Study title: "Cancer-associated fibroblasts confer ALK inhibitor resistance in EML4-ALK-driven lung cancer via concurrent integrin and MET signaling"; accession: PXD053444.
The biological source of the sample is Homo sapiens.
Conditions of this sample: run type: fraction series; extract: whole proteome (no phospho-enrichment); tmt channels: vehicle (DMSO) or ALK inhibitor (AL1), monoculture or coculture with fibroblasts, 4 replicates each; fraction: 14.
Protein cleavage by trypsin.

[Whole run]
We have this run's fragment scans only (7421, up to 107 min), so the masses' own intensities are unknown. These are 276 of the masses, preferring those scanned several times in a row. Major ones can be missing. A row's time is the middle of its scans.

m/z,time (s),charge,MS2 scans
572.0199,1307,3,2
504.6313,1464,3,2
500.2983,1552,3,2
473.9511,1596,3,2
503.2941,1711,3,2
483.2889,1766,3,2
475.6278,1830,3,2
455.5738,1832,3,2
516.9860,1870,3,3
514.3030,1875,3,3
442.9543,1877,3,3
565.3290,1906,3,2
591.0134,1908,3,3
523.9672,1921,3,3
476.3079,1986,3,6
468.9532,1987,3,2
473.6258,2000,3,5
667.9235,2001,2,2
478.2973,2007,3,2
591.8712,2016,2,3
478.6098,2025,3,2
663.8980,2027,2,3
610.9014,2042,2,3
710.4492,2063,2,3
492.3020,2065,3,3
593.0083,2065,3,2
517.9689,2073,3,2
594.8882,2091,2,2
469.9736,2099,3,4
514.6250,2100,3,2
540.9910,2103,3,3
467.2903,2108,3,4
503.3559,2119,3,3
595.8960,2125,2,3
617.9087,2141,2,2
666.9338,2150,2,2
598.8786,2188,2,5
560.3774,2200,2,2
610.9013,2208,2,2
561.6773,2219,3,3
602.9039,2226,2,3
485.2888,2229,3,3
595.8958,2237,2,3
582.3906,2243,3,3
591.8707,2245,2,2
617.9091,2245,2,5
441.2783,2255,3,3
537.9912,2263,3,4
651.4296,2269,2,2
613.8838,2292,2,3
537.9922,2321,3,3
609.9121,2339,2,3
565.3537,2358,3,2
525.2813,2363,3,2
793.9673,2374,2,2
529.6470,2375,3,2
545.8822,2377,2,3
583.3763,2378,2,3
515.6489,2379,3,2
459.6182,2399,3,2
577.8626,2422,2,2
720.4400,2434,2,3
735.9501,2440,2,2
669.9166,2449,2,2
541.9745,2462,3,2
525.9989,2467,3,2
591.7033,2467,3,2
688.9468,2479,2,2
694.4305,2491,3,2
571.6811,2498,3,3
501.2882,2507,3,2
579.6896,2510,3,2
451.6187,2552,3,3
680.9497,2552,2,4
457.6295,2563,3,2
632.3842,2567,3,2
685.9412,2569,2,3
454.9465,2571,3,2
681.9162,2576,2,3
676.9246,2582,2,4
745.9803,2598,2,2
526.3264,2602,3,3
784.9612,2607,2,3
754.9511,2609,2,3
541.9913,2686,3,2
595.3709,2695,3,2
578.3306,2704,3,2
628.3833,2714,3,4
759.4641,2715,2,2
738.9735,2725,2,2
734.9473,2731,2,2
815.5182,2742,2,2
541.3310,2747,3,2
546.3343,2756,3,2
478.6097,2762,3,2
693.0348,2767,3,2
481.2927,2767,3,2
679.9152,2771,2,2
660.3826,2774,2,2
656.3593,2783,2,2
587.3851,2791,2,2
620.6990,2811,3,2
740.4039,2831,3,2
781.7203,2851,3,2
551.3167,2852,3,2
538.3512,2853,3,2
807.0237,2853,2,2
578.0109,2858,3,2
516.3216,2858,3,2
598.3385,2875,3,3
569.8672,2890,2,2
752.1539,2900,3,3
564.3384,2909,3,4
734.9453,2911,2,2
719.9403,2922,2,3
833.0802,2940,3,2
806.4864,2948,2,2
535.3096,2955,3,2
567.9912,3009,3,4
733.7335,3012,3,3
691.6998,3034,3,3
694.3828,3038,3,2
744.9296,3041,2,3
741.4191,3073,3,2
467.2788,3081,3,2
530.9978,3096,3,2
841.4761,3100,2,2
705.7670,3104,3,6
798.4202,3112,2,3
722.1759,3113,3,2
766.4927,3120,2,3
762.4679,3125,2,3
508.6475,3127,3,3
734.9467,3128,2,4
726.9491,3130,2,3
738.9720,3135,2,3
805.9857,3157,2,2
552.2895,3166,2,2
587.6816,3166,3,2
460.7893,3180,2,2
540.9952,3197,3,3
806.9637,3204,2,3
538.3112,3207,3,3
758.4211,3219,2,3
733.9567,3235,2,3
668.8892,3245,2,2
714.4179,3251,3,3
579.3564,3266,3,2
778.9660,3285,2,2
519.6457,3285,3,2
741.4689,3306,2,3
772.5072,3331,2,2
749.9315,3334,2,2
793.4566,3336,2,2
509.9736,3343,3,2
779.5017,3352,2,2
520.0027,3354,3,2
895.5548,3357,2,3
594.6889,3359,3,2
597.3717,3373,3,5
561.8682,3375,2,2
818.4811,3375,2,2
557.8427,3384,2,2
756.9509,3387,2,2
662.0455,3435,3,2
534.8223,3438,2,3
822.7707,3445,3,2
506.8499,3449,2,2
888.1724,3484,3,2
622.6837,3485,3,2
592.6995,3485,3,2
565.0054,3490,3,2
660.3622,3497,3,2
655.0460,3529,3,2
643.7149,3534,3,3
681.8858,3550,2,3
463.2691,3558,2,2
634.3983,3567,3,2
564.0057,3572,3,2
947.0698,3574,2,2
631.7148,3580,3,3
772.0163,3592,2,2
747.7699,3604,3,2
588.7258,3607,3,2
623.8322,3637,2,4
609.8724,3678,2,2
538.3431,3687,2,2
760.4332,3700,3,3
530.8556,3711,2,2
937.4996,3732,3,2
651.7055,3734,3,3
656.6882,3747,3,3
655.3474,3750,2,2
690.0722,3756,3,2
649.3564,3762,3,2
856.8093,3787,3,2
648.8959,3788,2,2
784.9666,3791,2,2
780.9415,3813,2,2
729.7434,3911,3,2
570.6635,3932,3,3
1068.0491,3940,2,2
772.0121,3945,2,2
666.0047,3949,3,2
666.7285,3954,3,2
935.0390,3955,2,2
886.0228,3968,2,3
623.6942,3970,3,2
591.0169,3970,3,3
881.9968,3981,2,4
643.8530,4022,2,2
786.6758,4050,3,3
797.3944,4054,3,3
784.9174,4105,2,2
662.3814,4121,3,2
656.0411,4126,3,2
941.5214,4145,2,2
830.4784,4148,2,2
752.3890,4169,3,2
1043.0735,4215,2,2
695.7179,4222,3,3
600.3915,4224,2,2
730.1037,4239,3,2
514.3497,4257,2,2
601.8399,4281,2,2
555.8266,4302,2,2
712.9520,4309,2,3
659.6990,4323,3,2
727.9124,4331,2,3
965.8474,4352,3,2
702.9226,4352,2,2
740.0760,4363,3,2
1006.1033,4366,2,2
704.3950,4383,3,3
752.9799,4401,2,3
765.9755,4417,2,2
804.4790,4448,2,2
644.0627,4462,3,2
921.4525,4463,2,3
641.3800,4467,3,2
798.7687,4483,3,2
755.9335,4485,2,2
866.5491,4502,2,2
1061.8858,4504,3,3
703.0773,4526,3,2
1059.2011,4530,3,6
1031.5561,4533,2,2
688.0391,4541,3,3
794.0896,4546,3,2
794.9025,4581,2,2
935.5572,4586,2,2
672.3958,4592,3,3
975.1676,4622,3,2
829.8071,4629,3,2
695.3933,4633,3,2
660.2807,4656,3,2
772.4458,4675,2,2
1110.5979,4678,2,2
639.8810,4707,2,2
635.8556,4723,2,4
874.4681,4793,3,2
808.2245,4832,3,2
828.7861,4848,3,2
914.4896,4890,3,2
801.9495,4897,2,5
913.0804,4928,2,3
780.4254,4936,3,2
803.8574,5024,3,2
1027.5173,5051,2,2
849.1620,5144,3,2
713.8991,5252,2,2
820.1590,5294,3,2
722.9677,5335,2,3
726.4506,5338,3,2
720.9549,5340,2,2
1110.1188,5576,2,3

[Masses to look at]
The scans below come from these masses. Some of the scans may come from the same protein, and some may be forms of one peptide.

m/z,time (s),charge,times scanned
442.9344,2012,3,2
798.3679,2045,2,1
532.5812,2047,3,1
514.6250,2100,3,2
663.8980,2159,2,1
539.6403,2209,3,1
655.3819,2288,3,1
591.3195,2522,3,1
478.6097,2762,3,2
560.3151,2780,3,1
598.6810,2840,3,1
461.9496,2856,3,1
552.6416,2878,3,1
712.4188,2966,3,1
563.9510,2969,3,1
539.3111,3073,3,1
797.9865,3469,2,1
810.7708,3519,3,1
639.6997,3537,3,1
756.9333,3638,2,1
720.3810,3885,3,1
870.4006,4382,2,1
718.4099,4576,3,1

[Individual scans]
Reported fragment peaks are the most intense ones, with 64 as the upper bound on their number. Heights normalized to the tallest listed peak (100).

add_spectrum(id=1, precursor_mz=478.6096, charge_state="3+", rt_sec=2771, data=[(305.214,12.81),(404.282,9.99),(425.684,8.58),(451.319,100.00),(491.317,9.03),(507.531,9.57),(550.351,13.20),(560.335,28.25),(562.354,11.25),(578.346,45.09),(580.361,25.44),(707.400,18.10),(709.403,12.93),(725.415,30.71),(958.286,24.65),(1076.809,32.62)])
Marked peaks: 451.319: y1 | 578.346: b3 | 725.415: b4 | 560.335: b3-H2O | 580.361: y2 | 707.400: b4-H2O | 550.351: a3 | 709.403: y3 | 305.214: cleaved tag | 562.354: y2-H2O | 404.282: b1 | 491.317: b2
Best match: [TMTpro]-VSSFEEK[TMTpro] (very high, 99%)
Source protein: Malate dehydrogenase, mitochondrial (MDH2, P40926)

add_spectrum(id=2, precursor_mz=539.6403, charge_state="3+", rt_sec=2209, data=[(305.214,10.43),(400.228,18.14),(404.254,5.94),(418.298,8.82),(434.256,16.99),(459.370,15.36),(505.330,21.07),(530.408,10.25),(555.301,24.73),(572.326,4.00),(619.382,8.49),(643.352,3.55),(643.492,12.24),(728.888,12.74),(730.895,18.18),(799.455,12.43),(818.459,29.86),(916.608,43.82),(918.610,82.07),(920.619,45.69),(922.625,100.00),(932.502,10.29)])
Marked peaks: 818.459: b5 | 555.301: y5-NH3 | 505.330: b2 | 400.228: y7²⁺ | 799.455: y7 | 305.214: cleaved tag | 932.502: b6 | 418.298: b1 | 572.326: y5
Best match: [TMTpro]-LSPTDNLPRGSR (high, 90%)
Source protein: 2',3'-cyclic-nucleotide 3'-phosphodiesterase (CNP, P09543)

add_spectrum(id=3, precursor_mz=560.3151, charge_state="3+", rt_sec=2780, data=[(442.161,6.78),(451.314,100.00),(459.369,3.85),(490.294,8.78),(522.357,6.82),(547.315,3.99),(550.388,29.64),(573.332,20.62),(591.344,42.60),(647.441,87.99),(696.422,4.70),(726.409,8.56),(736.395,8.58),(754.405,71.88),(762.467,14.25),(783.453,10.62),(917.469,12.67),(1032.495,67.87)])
Marked peaks: 647.441: y3 | 754.405: b4 | 1032.495: b6 | 591.344: b3 | 550.388: y2 | 573.332: b3-H2O | 762.467: y4 | 917.469: b5 | 490.294: b2 | 736.395: b4-H2O | 726.409: a4 | 442.161: int YYD
Best match: [TMTpro]-QGTYYDPVK[TMTpro] (very high, 99%)
Source protein: Latent-transforming growth factor beta-binding protein 1 (LTBP1, Q14766)

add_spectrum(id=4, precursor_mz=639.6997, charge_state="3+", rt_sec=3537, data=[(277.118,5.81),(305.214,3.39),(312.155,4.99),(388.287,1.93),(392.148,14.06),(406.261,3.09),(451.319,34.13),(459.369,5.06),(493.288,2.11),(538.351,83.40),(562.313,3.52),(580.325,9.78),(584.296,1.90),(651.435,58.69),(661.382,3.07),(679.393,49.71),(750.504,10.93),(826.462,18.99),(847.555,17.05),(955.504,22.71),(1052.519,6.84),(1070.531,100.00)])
Marked peaks: 1070.531: b7 | 538.351: y2 | 651.435: y3 | 679.393: b4 | 451.319: y1 | 955.504: b6 | 826.462: b5 | 847.555: y5 | 750.504: y4 | 580.325: b3 | 1052.519: b7-H2O | 277.118: int FE | 312.155: int DPV | 562.313: b3-H2O | 305.214: cleaved tag | 406.261: b1 | 661.382: b4-H2O | 493.288: b2
Best match: [TMTpro]-TSSVFEDPVISK[TMTpro] (very high, 99%)
Source protein: Small ribosomal subunit protein uS7m (MRPS7, Q9Y2R9)

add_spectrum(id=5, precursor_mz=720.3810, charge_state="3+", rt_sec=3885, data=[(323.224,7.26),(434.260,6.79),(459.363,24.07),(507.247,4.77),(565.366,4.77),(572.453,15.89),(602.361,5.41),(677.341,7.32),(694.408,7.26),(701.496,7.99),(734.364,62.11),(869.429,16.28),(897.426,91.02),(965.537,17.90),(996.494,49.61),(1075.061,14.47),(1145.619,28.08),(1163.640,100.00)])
Marked peaks: 1163.640: y10 | 897.426: b6 | 734.364: b5 | 996.494: b7 | 1145.619: y10-H2O | 965.537: y8 | 869.429: a6 | 677.341: b4 | 434.260: b1 | 602.361: y5
Best match: [TMTpro]-EGGEGYVPTSYLRVTLN (high, 90%)
Source protein: Cdc42-interacting protein 4 (TRIP10, Q15642)

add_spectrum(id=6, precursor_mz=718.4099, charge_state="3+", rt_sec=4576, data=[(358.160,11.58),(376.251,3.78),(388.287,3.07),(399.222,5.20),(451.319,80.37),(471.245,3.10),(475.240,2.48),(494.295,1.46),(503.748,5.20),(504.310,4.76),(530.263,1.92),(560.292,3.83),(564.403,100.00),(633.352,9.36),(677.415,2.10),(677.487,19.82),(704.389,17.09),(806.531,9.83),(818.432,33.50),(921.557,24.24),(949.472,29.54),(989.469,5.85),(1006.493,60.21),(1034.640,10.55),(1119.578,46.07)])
Marked peaks: 564.403: y2 | 451.319: y1 | 1006.493: b7 | 1119.578: b8 | 818.432: b5 | 949.472: b6 | 921.557: y5 | 677.487: y3 | 704.389: b4 | 358.160: int LDE | 1034.640: y6 | 806.531: y4 | 633.352: b3 | 989.469: b7-NH3 | 399.222: int GLLD | 504.310: b2 | 376.251: b1 | 471.245: int LLDE
Best match: [TMTpro]-AQEANMGLLDEILK[TMTpro] (very high, 99%)
Source protein: Alpha-aminoadipic semialdehyde synthase, mitochondrial (AASS, Q9UDR5)

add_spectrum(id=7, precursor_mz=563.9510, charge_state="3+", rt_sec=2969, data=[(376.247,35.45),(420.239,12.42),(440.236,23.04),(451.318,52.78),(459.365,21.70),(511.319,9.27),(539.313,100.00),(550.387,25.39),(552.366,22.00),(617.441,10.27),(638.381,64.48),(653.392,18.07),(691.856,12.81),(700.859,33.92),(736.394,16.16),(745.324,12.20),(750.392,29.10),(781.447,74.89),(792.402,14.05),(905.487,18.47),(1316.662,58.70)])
Marked peaks: none
Best match: no confident match

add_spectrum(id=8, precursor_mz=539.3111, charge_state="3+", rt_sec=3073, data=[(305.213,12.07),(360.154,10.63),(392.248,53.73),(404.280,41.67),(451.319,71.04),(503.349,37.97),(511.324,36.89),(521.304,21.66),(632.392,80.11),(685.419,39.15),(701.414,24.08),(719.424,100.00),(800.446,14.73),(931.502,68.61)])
Marked peaks: 719.424: b4 | 632.392: b3 | 451.319: y1 | 931.502: b6 | 404.280: b1 | 685.419: y3 | 503.349: b2 | 701.414: b4-H2O | 800.446: y4 | 305.213: cleaved tag | 360.154: int PDF
Best match: [TMTpro]-VVESPDFSK[TMTpro] (very high, 99%)
Source protein: SEC23-interacting protein (SEC23IP, Q9Y6Y8)

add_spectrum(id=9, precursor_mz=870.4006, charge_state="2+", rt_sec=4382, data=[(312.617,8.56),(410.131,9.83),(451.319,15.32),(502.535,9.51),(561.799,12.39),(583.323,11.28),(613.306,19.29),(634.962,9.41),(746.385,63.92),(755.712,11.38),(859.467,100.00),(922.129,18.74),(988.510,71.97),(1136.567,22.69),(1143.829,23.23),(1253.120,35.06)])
Marked peaks: 859.467: b4 | 988.510: b5 | 746.385: b3 | 583.323: b2
Best match: [TMTpro]-FMYLEGNADSAMS (high, 90%)
Source protein: Tumor necrosis factor receptor superfamily member 10B (TNFRSF10B, O14763)

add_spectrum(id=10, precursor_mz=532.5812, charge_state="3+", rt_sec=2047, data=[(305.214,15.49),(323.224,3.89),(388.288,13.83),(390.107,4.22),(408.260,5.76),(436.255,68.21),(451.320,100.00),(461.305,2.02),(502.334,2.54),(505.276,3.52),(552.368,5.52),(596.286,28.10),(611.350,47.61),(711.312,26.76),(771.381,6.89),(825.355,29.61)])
Marked peaks: 451.320: y1 | 436.255: b1 | 611.350: y2 | 825.355: b4 | 596.286: b2 | 711.312: b3 | 305.214: cleaved tag | 771.381: y3 | 408.260: a1 | 390.107: int C[Carbamidomethyl]DN
Best match: [TMTpro]-MC[Carbamidomethyl]DNC[Carbamidomethyl]C[Carbamidomethyl]K[TMTpro] (very high, 99%)
Source protein: ATP-dependent DNA helicase Q1 (RECQL, P46063)

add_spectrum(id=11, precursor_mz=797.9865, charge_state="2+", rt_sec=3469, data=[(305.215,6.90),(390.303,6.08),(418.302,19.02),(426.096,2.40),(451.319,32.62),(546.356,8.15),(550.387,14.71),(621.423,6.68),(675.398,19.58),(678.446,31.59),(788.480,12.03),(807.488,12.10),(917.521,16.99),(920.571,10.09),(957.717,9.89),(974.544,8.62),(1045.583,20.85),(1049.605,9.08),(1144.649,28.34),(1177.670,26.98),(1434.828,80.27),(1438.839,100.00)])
Marked peaks: 451.319: y1 | 678.446: y4 | 1144.649: b8 | 1177.670: y8 | 1045.583: b7 | 675.398: b3 | 418.302: b1 | 917.521: b5 | 550.387: y2 | 807.488: y5 | 788.480: b4 | 920.571: y6 | 1049.605: y7 | 974.544: b6 | 546.356: b2 | 305.215: cleaved tag | 621.423: y3 | 390.303: a1
Best match: [TMTpro]-LQELEGAVK[TMTpro] (very high, 99%)
Source protein: Myosin-10 (MYH10, P35580)

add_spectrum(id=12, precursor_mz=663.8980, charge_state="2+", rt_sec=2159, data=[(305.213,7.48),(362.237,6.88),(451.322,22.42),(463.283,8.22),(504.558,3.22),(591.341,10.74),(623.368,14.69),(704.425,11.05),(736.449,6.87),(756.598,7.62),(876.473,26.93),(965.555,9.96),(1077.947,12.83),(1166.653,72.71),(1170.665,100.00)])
Marked peaks: 876.473: b6 | 451.322: y1 | 623.368: y3 | 704.425: b4 | 591.341: b3 | 965.555: y6 | 463.283: b2 | 305.213: cleaved tag | 362.237: b1 | 736.449: y4
Best match: [TMTpro]-GTQLGDK[TMTpro] (very high, 98%)
Source protein: Guided entry of tail-anchored proteins factor CAMLG (CAMLG, P49069)

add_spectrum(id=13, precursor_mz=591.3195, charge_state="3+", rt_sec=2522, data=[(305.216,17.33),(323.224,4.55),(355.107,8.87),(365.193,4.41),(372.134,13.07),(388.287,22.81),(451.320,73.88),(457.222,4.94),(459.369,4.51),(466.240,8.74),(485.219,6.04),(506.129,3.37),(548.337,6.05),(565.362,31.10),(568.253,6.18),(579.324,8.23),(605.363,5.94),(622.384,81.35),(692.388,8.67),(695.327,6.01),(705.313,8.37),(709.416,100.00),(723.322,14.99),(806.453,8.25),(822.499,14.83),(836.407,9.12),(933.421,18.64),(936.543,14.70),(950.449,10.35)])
Marked peaks: 709.416: y4 | 622.384: y3 | 451.320: y1 | 565.362: y2 | 933.421: b8-NH3 | 305.216: cleaved tag | 723.322: b6 | 822.499: y5 | 936.543: y6 | 372.134: b3 | 950.449: b8 | 836.407: b7 | 355.107: b3-NH3 | 466.240: int NLTH | 692.388: y4-NH3 | 705.313: b6-H2O | 806.453: y12²⁺ | 568.253: b5-H2O | 548.337: y2-NH3 | 485.219: b4 | 695.327: a6 | 605.363: y3-NH3 | 457.222: a4 | 365.193: int HLN
Best match: C[Carbamidomethyl]PNLTHLNLSGNK[TMTpro] (very high, 99%)
Source protein: Acidic leucine-rich nuclear phosphoprotein 32 family member A (ANP32A, P39687)

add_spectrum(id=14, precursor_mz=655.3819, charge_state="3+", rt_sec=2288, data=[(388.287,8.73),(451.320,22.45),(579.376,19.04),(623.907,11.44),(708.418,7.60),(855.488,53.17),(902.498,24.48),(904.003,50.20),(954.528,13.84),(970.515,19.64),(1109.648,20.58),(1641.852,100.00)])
Marked peaks: 855.488: y4 | 451.320: y1 | 1109.648: b4 | 970.515: y5 | 579.376: y2 | 708.418: y3
Best match: [TMTpro]-K[TMTpro]QEDFEQK[TMTpro] (very high, 99%)
Source protein: Protein KRI1 homolog (KRI1, Q8N9T8)

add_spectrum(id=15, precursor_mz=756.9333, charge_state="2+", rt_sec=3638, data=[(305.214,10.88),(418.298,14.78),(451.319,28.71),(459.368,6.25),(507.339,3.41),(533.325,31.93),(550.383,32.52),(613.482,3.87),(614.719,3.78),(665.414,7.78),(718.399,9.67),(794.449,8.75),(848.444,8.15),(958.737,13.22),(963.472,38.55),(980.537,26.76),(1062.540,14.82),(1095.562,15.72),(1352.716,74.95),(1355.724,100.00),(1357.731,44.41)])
Marked peaks: 963.472: b5 | 550.383: y2 | 533.325: b2 | 451.319: y1 | 980.537: y5 | 1095.562: y6 | 1062.540: b6 | 418.298: b1 | 305.214: cleaved tag | 794.449: y4 | 848.444: b4 | 665.414: y3
Best match: [TMTpro]-LDWEDVK[TMTpro] (very high, 99%)
Source protein: Small ribosomal subunit protein uS5m (MRPS5, P82675)

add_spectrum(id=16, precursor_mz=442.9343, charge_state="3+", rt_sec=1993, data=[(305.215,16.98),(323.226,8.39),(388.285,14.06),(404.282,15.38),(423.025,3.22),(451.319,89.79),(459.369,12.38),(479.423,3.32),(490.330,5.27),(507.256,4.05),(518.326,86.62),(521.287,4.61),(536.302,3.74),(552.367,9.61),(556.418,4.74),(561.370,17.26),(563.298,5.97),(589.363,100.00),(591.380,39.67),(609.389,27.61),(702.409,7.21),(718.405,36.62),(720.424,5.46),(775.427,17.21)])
Marked peaks: 589.363: b4 | 451.319: y1 | 518.326: b3 | 591.380: y3-H2O | 718.405: b5 | 609.389: y3 | 561.370: a4 | 775.427: b6 | 305.215: cleaved tag | 404.282: b1 | 552.367: y2 | 720.424: y4-H2O | 490.330: a3
Best match: [TMTpro]-VGGAEGTK[TMTpro] (very high, 99%)
Source protein: Endophilin-A2 (SH3GL1, Q99961) (or a close relative)

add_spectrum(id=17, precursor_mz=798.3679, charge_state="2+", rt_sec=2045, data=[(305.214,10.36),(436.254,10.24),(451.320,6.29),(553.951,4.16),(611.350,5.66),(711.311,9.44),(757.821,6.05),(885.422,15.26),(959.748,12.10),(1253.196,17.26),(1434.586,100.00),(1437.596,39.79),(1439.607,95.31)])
Same neutral mass as scan 10, at another charge and at about the same time. Recurring here: scan 10's b1, b3, y1 and y2.
Marked peaks: 885.422: y4 | 305.214: cleaved tag | 436.254: b1 | 711.311: b3 | 451.320: y1 | 611.350: y2
Best match: [TMTpro]-MC[Carbamidomethyl]DNC[Carbamidomethyl]C[Carbamidomethyl]K[TMTpro] (high, 90%)
Source protein: ATP-dependent DNA helicase Q1 (RECQL, P46063)

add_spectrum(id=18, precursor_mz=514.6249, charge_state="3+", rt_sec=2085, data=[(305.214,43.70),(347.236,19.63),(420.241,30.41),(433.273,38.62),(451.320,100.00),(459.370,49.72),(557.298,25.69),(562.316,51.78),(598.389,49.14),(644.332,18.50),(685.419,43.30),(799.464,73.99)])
Marked peaks: 451.320: y1 | 799.464: y4 | 598.389: y2 | 305.214: cleaved tag | 685.419: y3 | 420.241: b1 | 557.298: b2 | 644.332: b3
Best match: [TMTpro]-DHSVNSFK[TMTpro] (very high, 99%)
Source protein: WASH complex subunit 2C (WASHC2C, Q9Y4E1)

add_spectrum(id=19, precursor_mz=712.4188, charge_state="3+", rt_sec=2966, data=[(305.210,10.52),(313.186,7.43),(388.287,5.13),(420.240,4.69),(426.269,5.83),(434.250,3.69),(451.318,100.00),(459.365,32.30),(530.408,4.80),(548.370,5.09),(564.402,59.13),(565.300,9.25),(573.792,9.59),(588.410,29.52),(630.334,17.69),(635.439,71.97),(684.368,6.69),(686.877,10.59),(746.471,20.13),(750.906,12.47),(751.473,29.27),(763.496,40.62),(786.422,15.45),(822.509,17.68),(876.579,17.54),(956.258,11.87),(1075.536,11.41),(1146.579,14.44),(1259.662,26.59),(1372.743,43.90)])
Marked peaks: 451.318: y1 | 635.439: y3 | 564.402: y2 | 1372.743: b9 | 763.496: y4 | 1259.662: b8 | 746.471: y4-NH3 | 630.334: b8²⁺ | 876.579: y5 | 786.422: b11²⁺ | 1146.579: b7 | 750.906: b10²⁺ | 1075.536: b6 | 686.877: b9²⁺ | 573.792: b7²⁺ | 313.186: int LQA | 426.269: int ALLQ
Best match: [TMTpro]-ERNQNEALLQAIK[TMTpro] (very high, 99%)
Source protein: Tetratricopeptide repeat protein 4 (TTC4, O95801)

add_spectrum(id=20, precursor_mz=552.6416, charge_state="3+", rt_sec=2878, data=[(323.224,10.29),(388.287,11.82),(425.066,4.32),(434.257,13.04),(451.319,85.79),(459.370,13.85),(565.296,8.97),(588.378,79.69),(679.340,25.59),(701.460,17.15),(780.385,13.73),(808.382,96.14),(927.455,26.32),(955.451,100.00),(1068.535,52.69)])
Marked peaks: 955.451: b5 | 808.382: b4 | 451.319: y1 | 588.378: y2 | 1068.535: b6 | 927.455: a5 | 679.340: b3 | 701.460: y3 | 780.385: a4 | 434.257: b1 | 565.296: b2
Best match: [TMTpro]-EMNEFIHK[TMTpro] (very high, 99%)
Source protein: Arginine/serine-rich protein PNISR (PNISR, Q8TF01)

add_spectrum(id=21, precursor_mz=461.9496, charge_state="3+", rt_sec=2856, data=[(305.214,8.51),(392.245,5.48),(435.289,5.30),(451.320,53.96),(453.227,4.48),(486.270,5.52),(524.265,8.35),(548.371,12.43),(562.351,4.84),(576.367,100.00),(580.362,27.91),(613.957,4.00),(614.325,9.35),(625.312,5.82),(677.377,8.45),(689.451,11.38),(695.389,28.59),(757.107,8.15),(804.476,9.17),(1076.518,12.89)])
Marked peaks: 576.367: b3 | 451.320: y1 | 695.389: y3 | 580.362: y2 | 548.371: a3 | 689.451: b4 | 804.476: b5 | 305.214: cleaved tag | 677.377: y3-H2O | 392.245: b1 | 435.289: a2 | 562.351: y2-H2O
Best match: [TMTpro]-SALLDEK[TMTpro] (very high, 98%)
Source protein: Myosin-10 (MYH10, P35580) (or a close relative)

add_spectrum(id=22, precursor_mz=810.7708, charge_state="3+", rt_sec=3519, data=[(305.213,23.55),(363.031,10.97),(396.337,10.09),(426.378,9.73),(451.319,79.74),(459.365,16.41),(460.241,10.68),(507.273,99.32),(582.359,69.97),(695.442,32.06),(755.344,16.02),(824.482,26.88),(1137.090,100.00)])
Marked peaks: 507.273: b2 | 451.319: y1 | 582.359: y2 | 695.442: y3 | 824.482: y4 | 305.213: cleaved tag
Best match: [TMTpro]-SDERQGVC[Carbamidomethyl]IGLSEIMK[TMTpro] (high, 90%)
Source protein: Stalled ribosome sensor GCN1 (GCN1, Q92616)

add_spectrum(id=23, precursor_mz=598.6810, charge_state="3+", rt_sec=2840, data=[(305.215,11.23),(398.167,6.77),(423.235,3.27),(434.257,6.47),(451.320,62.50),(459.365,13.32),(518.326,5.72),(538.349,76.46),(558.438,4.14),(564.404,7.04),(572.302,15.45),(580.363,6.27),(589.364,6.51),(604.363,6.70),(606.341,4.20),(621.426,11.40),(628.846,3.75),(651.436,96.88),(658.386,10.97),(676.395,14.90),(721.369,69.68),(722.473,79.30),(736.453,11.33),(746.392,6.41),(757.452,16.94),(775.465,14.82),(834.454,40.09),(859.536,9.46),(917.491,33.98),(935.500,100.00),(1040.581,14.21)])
Marked peaks: 935.500: b6 | 651.436: y3 | 722.473: y4 | 538.349: y2 | 721.369: b4 | 451.320: y1 | 834.454: b5 | 917.491: b6-H2O | 572.302: b8²⁺ | 305.215: cleaved tag | 859.536: y5 | 434.257: b1 | 606.341: b3 | 628.846: b9²⁺ | 423.235: int ITHA
Best match: [TMTpro]-ETADITHALSK[TMTpro] (very high, 99%)
Source protein: Rab3 GTPase-activating protein catalytic subunit (RAB3GAP1, Q15042)

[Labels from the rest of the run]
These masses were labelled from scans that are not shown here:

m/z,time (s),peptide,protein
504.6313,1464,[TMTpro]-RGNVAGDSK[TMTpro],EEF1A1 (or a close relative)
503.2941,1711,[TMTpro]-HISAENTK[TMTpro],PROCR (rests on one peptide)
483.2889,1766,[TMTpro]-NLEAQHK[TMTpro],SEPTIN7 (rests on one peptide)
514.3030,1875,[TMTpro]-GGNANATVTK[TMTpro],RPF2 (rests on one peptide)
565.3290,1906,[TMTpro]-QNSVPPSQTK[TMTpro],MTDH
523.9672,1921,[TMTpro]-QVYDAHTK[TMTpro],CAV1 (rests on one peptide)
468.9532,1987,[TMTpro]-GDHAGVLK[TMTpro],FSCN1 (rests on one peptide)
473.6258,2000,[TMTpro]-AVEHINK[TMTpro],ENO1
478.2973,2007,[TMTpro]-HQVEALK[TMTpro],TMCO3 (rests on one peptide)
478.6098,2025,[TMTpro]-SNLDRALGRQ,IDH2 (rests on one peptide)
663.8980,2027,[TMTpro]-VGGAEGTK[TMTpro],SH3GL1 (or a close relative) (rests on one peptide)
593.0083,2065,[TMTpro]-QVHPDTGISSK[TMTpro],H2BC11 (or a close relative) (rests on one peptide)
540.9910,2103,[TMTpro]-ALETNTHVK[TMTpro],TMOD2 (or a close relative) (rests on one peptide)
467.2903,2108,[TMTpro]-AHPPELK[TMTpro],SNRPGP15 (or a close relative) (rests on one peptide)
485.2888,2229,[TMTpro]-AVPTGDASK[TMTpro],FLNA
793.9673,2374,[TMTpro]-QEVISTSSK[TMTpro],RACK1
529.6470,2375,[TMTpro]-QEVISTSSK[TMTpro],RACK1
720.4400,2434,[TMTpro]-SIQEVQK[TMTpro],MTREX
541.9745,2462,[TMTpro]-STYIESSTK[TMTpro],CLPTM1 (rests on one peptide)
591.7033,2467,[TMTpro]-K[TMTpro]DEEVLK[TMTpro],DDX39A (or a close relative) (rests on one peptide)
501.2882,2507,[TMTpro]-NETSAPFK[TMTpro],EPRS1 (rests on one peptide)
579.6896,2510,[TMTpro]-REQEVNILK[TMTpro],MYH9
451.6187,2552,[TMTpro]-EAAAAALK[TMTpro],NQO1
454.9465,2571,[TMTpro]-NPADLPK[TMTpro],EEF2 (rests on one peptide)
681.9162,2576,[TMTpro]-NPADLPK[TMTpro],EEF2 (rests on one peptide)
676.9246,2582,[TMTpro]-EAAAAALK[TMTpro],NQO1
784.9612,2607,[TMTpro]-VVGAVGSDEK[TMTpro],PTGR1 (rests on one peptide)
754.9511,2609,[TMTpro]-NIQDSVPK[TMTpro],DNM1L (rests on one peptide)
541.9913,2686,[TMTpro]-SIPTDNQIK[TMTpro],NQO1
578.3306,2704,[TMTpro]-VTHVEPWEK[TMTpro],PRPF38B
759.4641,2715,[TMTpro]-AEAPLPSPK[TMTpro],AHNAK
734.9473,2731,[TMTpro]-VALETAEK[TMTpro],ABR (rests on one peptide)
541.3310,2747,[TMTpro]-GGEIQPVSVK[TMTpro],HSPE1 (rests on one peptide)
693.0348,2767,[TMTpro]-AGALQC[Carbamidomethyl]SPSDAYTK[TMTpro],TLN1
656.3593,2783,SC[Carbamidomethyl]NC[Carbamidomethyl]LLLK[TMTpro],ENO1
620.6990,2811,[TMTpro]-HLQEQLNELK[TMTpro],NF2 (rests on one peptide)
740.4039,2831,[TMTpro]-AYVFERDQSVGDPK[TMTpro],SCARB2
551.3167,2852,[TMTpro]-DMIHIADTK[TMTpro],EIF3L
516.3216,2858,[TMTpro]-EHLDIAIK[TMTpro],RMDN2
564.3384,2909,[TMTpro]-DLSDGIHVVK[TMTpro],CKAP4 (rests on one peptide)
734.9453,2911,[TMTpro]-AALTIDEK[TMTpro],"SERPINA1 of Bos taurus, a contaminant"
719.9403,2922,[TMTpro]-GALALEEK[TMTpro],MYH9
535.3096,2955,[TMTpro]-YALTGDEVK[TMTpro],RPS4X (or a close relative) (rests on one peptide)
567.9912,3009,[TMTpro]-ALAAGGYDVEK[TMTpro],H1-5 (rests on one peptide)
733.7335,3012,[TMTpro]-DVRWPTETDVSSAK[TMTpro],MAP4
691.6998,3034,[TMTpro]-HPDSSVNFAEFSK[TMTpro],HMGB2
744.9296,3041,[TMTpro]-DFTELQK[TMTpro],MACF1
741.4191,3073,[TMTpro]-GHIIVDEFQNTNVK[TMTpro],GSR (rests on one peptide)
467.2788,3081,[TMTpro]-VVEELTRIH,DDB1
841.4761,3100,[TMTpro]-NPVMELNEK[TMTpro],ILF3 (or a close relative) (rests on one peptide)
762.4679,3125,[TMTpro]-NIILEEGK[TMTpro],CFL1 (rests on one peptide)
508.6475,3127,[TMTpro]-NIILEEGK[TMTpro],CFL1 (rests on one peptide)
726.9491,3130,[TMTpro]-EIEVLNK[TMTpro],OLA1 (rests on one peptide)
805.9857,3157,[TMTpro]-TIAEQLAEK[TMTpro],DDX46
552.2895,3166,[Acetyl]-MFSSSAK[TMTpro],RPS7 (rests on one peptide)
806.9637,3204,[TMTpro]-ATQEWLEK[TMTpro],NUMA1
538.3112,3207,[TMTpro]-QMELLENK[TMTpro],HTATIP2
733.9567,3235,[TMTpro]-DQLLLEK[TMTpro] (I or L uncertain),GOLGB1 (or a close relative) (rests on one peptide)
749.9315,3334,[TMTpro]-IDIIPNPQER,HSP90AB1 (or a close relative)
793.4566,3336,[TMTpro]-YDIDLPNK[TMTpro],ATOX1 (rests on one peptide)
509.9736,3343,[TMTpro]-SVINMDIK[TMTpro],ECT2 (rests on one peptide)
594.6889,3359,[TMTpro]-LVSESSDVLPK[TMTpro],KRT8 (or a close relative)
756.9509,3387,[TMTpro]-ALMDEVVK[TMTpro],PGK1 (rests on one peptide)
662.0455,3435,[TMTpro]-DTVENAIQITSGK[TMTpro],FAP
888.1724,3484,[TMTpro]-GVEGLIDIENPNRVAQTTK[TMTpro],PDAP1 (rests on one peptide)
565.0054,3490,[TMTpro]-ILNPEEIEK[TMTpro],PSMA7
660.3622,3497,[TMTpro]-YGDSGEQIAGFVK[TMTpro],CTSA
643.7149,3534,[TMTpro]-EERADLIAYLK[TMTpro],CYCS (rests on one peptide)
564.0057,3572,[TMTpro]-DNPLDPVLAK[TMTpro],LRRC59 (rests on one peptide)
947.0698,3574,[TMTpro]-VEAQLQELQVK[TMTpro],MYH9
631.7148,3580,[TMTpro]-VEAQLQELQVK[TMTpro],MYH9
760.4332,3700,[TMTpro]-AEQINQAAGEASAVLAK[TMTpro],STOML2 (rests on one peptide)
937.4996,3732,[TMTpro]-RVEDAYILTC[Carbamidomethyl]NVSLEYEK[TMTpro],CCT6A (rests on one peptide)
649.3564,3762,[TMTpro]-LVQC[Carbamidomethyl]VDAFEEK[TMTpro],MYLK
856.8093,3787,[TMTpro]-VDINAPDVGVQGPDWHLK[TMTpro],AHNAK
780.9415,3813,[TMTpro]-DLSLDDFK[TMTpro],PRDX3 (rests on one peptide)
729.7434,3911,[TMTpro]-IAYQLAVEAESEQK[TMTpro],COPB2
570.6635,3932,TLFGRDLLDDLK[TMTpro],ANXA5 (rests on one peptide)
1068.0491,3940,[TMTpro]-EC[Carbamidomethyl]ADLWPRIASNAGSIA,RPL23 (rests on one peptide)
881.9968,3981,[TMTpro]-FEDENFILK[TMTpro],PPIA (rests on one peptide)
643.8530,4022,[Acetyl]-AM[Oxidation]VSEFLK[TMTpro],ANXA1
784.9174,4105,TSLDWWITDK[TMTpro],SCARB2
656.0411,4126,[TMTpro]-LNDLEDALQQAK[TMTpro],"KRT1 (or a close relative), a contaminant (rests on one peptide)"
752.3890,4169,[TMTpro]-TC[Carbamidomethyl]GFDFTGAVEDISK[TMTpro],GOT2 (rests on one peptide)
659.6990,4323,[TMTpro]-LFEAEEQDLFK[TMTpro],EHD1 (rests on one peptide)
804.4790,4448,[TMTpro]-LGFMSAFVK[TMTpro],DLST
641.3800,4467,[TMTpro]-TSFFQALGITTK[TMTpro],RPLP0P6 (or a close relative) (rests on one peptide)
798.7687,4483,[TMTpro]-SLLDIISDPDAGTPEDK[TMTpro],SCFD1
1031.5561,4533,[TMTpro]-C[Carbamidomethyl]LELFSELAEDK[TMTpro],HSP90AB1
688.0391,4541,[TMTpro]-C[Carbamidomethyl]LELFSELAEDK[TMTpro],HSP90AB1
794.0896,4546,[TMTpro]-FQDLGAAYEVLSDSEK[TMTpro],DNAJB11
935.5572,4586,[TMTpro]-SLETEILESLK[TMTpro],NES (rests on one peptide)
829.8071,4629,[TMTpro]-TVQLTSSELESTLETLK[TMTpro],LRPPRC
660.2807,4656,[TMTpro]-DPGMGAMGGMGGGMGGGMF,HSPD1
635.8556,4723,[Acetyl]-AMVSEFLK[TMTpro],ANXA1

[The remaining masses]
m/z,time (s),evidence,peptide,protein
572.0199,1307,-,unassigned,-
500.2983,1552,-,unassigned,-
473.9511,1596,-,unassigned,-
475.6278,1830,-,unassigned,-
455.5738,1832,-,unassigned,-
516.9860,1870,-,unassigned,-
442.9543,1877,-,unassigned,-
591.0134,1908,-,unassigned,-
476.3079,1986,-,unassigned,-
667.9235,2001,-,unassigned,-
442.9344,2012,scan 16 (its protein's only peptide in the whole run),[TMTpro]-VGGAEGTK[TMTpro],SH3GL1 (or a close relative) (rests on one peptide)
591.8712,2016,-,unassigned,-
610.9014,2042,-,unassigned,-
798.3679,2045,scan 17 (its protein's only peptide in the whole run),[TMTpro]-MC[Carbamidomethyl]DNC[Carbamidomethyl]C[Carbamidomethyl]K[TMTpro],RECQL (rests on one peptide)
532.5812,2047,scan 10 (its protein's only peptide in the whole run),[TMTpro]-MC[Carbamidomethyl]DNC[Carbamidomethyl]C[Carbamidomethyl]K[TMTpro],RECQL (rests on one peptide)
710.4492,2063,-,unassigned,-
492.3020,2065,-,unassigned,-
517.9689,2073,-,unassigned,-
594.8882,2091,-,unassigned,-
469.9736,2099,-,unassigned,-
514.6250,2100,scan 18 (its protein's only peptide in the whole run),[TMTpro]-DHSVNSFK[TMTpro],WASHC2C (rests on one peptide)
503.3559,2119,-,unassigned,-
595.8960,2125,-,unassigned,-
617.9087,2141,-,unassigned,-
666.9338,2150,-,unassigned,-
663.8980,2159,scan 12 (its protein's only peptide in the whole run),[TMTpro]-GTQLGDK[TMTpro],CAMLG (rests on one peptide)
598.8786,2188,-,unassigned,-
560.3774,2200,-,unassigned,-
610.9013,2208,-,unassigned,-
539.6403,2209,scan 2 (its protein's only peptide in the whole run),[TMTpro]-LSPTDNLPRGSR,CNP (rests on one peptide)
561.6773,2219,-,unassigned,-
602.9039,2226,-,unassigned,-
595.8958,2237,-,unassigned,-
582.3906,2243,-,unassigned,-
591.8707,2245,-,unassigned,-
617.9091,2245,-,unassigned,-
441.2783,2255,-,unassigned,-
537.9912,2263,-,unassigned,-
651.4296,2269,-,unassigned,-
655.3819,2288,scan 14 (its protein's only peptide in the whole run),[TMTpro]-K[TMTpro]QEDFEQK[TMTpro],KRI1 (rests on one peptide)
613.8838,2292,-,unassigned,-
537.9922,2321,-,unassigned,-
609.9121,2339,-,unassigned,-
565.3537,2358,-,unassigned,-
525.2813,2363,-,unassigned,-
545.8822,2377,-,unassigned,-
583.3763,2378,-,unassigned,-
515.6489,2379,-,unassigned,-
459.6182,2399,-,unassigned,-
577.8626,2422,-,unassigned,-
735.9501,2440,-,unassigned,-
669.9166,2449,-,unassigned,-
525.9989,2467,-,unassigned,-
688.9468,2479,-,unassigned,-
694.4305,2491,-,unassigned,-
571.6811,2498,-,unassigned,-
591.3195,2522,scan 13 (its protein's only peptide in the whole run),C[Carbamidomethyl]PNLTHLNLSGNK[TMTpro],ANP32A (rests on one peptide)
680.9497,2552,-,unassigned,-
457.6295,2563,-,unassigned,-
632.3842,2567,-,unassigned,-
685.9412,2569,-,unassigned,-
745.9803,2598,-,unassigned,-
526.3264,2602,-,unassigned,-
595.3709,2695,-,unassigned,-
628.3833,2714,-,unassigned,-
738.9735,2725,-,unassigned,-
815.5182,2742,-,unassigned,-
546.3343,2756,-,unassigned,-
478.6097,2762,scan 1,[TMTpro]-VSSFEEK[TMTpro],MDH2
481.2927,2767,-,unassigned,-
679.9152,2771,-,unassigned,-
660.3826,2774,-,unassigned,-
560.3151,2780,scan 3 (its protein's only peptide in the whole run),[TMTpro]-QGTYYDPVK[TMTpro],LTBP1 (rests on one peptide)
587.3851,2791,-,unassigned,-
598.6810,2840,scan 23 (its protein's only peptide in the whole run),[TMTpro]-ETADITHALSK[TMTpro],RAB3GAP1 (rests on one peptide)
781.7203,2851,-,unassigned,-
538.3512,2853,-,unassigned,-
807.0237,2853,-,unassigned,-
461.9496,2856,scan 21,[TMTpro]-SALLDEK[TMTpro],MYH10 (or a close relative)
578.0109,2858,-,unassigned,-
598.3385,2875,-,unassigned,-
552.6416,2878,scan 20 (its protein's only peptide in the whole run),[TMTpro]-EMNEFIHK[TMTpro],PNISR (rests on one peptide)
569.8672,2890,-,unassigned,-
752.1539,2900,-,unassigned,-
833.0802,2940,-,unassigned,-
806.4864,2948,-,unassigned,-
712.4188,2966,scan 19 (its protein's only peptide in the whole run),[TMTpro]-ERNQNEALLQAIK[TMTpro],TTC4 (rests on one peptide)
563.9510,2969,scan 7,unassigned,-
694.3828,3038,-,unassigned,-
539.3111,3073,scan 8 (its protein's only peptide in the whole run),[TMTpro]-VVESPDFSK[TMTpro],SEC23IP (rests on one peptide)
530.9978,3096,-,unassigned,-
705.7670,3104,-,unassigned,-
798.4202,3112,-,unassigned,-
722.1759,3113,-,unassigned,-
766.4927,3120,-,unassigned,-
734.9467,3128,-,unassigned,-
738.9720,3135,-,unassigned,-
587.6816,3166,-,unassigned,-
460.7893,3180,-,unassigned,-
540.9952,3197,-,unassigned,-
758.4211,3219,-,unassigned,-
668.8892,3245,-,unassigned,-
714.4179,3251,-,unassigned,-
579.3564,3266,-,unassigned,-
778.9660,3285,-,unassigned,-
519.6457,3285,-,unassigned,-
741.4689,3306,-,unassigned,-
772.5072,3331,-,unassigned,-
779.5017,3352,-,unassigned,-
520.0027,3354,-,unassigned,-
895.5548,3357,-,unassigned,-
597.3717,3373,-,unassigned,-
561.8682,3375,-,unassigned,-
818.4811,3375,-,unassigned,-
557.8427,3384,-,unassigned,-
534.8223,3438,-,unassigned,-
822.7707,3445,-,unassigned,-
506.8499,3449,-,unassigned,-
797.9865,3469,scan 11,[TMTpro]-LQELEGAVK[TMTpro],MYH10
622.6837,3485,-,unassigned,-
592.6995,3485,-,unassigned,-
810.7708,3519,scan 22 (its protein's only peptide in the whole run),[TMTpro]-SDERQGVC[Carbamidomethyl]IGLSEIMK[TMTpro],GCN1 (rests on one peptide)
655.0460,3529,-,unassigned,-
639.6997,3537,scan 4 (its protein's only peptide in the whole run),[TMTpro]-TSSVFEDPVISK[TMTpro],MRPS7 (rests on one peptide)
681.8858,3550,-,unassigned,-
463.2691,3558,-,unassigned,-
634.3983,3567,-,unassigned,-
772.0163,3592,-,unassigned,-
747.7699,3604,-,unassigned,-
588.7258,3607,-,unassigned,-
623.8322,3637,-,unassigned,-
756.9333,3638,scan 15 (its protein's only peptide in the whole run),[TMTpro]-LDWEDVK[TMTpro],MRPS5 (rests on one peptide)
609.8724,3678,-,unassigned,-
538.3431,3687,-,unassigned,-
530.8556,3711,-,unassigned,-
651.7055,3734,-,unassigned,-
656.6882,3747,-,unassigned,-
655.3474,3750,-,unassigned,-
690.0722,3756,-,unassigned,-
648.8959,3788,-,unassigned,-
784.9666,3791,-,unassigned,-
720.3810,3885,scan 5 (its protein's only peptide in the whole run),[TMTpro]-EGGEGYVPTSYLRVTLN,TRIP10 (rests on one peptide)
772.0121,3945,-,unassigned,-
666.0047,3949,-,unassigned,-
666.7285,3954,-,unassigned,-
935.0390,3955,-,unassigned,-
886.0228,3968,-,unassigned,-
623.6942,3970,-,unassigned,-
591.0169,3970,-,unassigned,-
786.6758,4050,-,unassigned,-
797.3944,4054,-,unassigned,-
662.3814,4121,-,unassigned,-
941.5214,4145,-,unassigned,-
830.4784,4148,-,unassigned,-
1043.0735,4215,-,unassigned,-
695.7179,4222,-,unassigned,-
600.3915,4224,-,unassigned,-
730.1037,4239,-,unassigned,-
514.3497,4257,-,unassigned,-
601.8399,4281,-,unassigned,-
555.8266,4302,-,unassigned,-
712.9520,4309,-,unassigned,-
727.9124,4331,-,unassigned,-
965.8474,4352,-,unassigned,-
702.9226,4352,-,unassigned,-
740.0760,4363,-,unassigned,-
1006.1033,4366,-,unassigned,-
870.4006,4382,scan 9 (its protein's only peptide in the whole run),[TMTpro]-FMYLEGNADSAMS,TNFRSF10B (rests on one peptide)
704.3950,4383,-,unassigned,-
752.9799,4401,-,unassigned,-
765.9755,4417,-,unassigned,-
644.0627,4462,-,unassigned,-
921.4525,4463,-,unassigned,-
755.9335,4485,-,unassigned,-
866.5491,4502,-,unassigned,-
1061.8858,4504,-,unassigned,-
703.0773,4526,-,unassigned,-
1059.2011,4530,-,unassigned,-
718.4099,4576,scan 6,[TMTpro]-AQEANMGLLDEILK[TMTpro],AASS
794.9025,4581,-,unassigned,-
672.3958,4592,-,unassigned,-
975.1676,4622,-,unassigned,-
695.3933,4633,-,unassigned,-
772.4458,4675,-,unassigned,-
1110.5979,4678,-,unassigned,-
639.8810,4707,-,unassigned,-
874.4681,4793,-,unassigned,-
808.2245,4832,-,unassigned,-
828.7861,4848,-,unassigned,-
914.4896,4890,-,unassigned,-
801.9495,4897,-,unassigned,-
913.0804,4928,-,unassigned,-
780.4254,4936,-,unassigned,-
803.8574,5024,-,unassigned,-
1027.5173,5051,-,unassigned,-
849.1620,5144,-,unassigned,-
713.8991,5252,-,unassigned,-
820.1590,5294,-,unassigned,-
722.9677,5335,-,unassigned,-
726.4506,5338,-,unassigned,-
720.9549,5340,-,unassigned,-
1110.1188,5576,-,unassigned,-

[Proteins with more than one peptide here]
- Scans 11 and 21: 2 peptides of Myosin-10 (MYH10, P35580). These scans cover residues 1725-1731 and 1801-1809 of its 1976 residues. 1 of the peptides could also come from a close relative.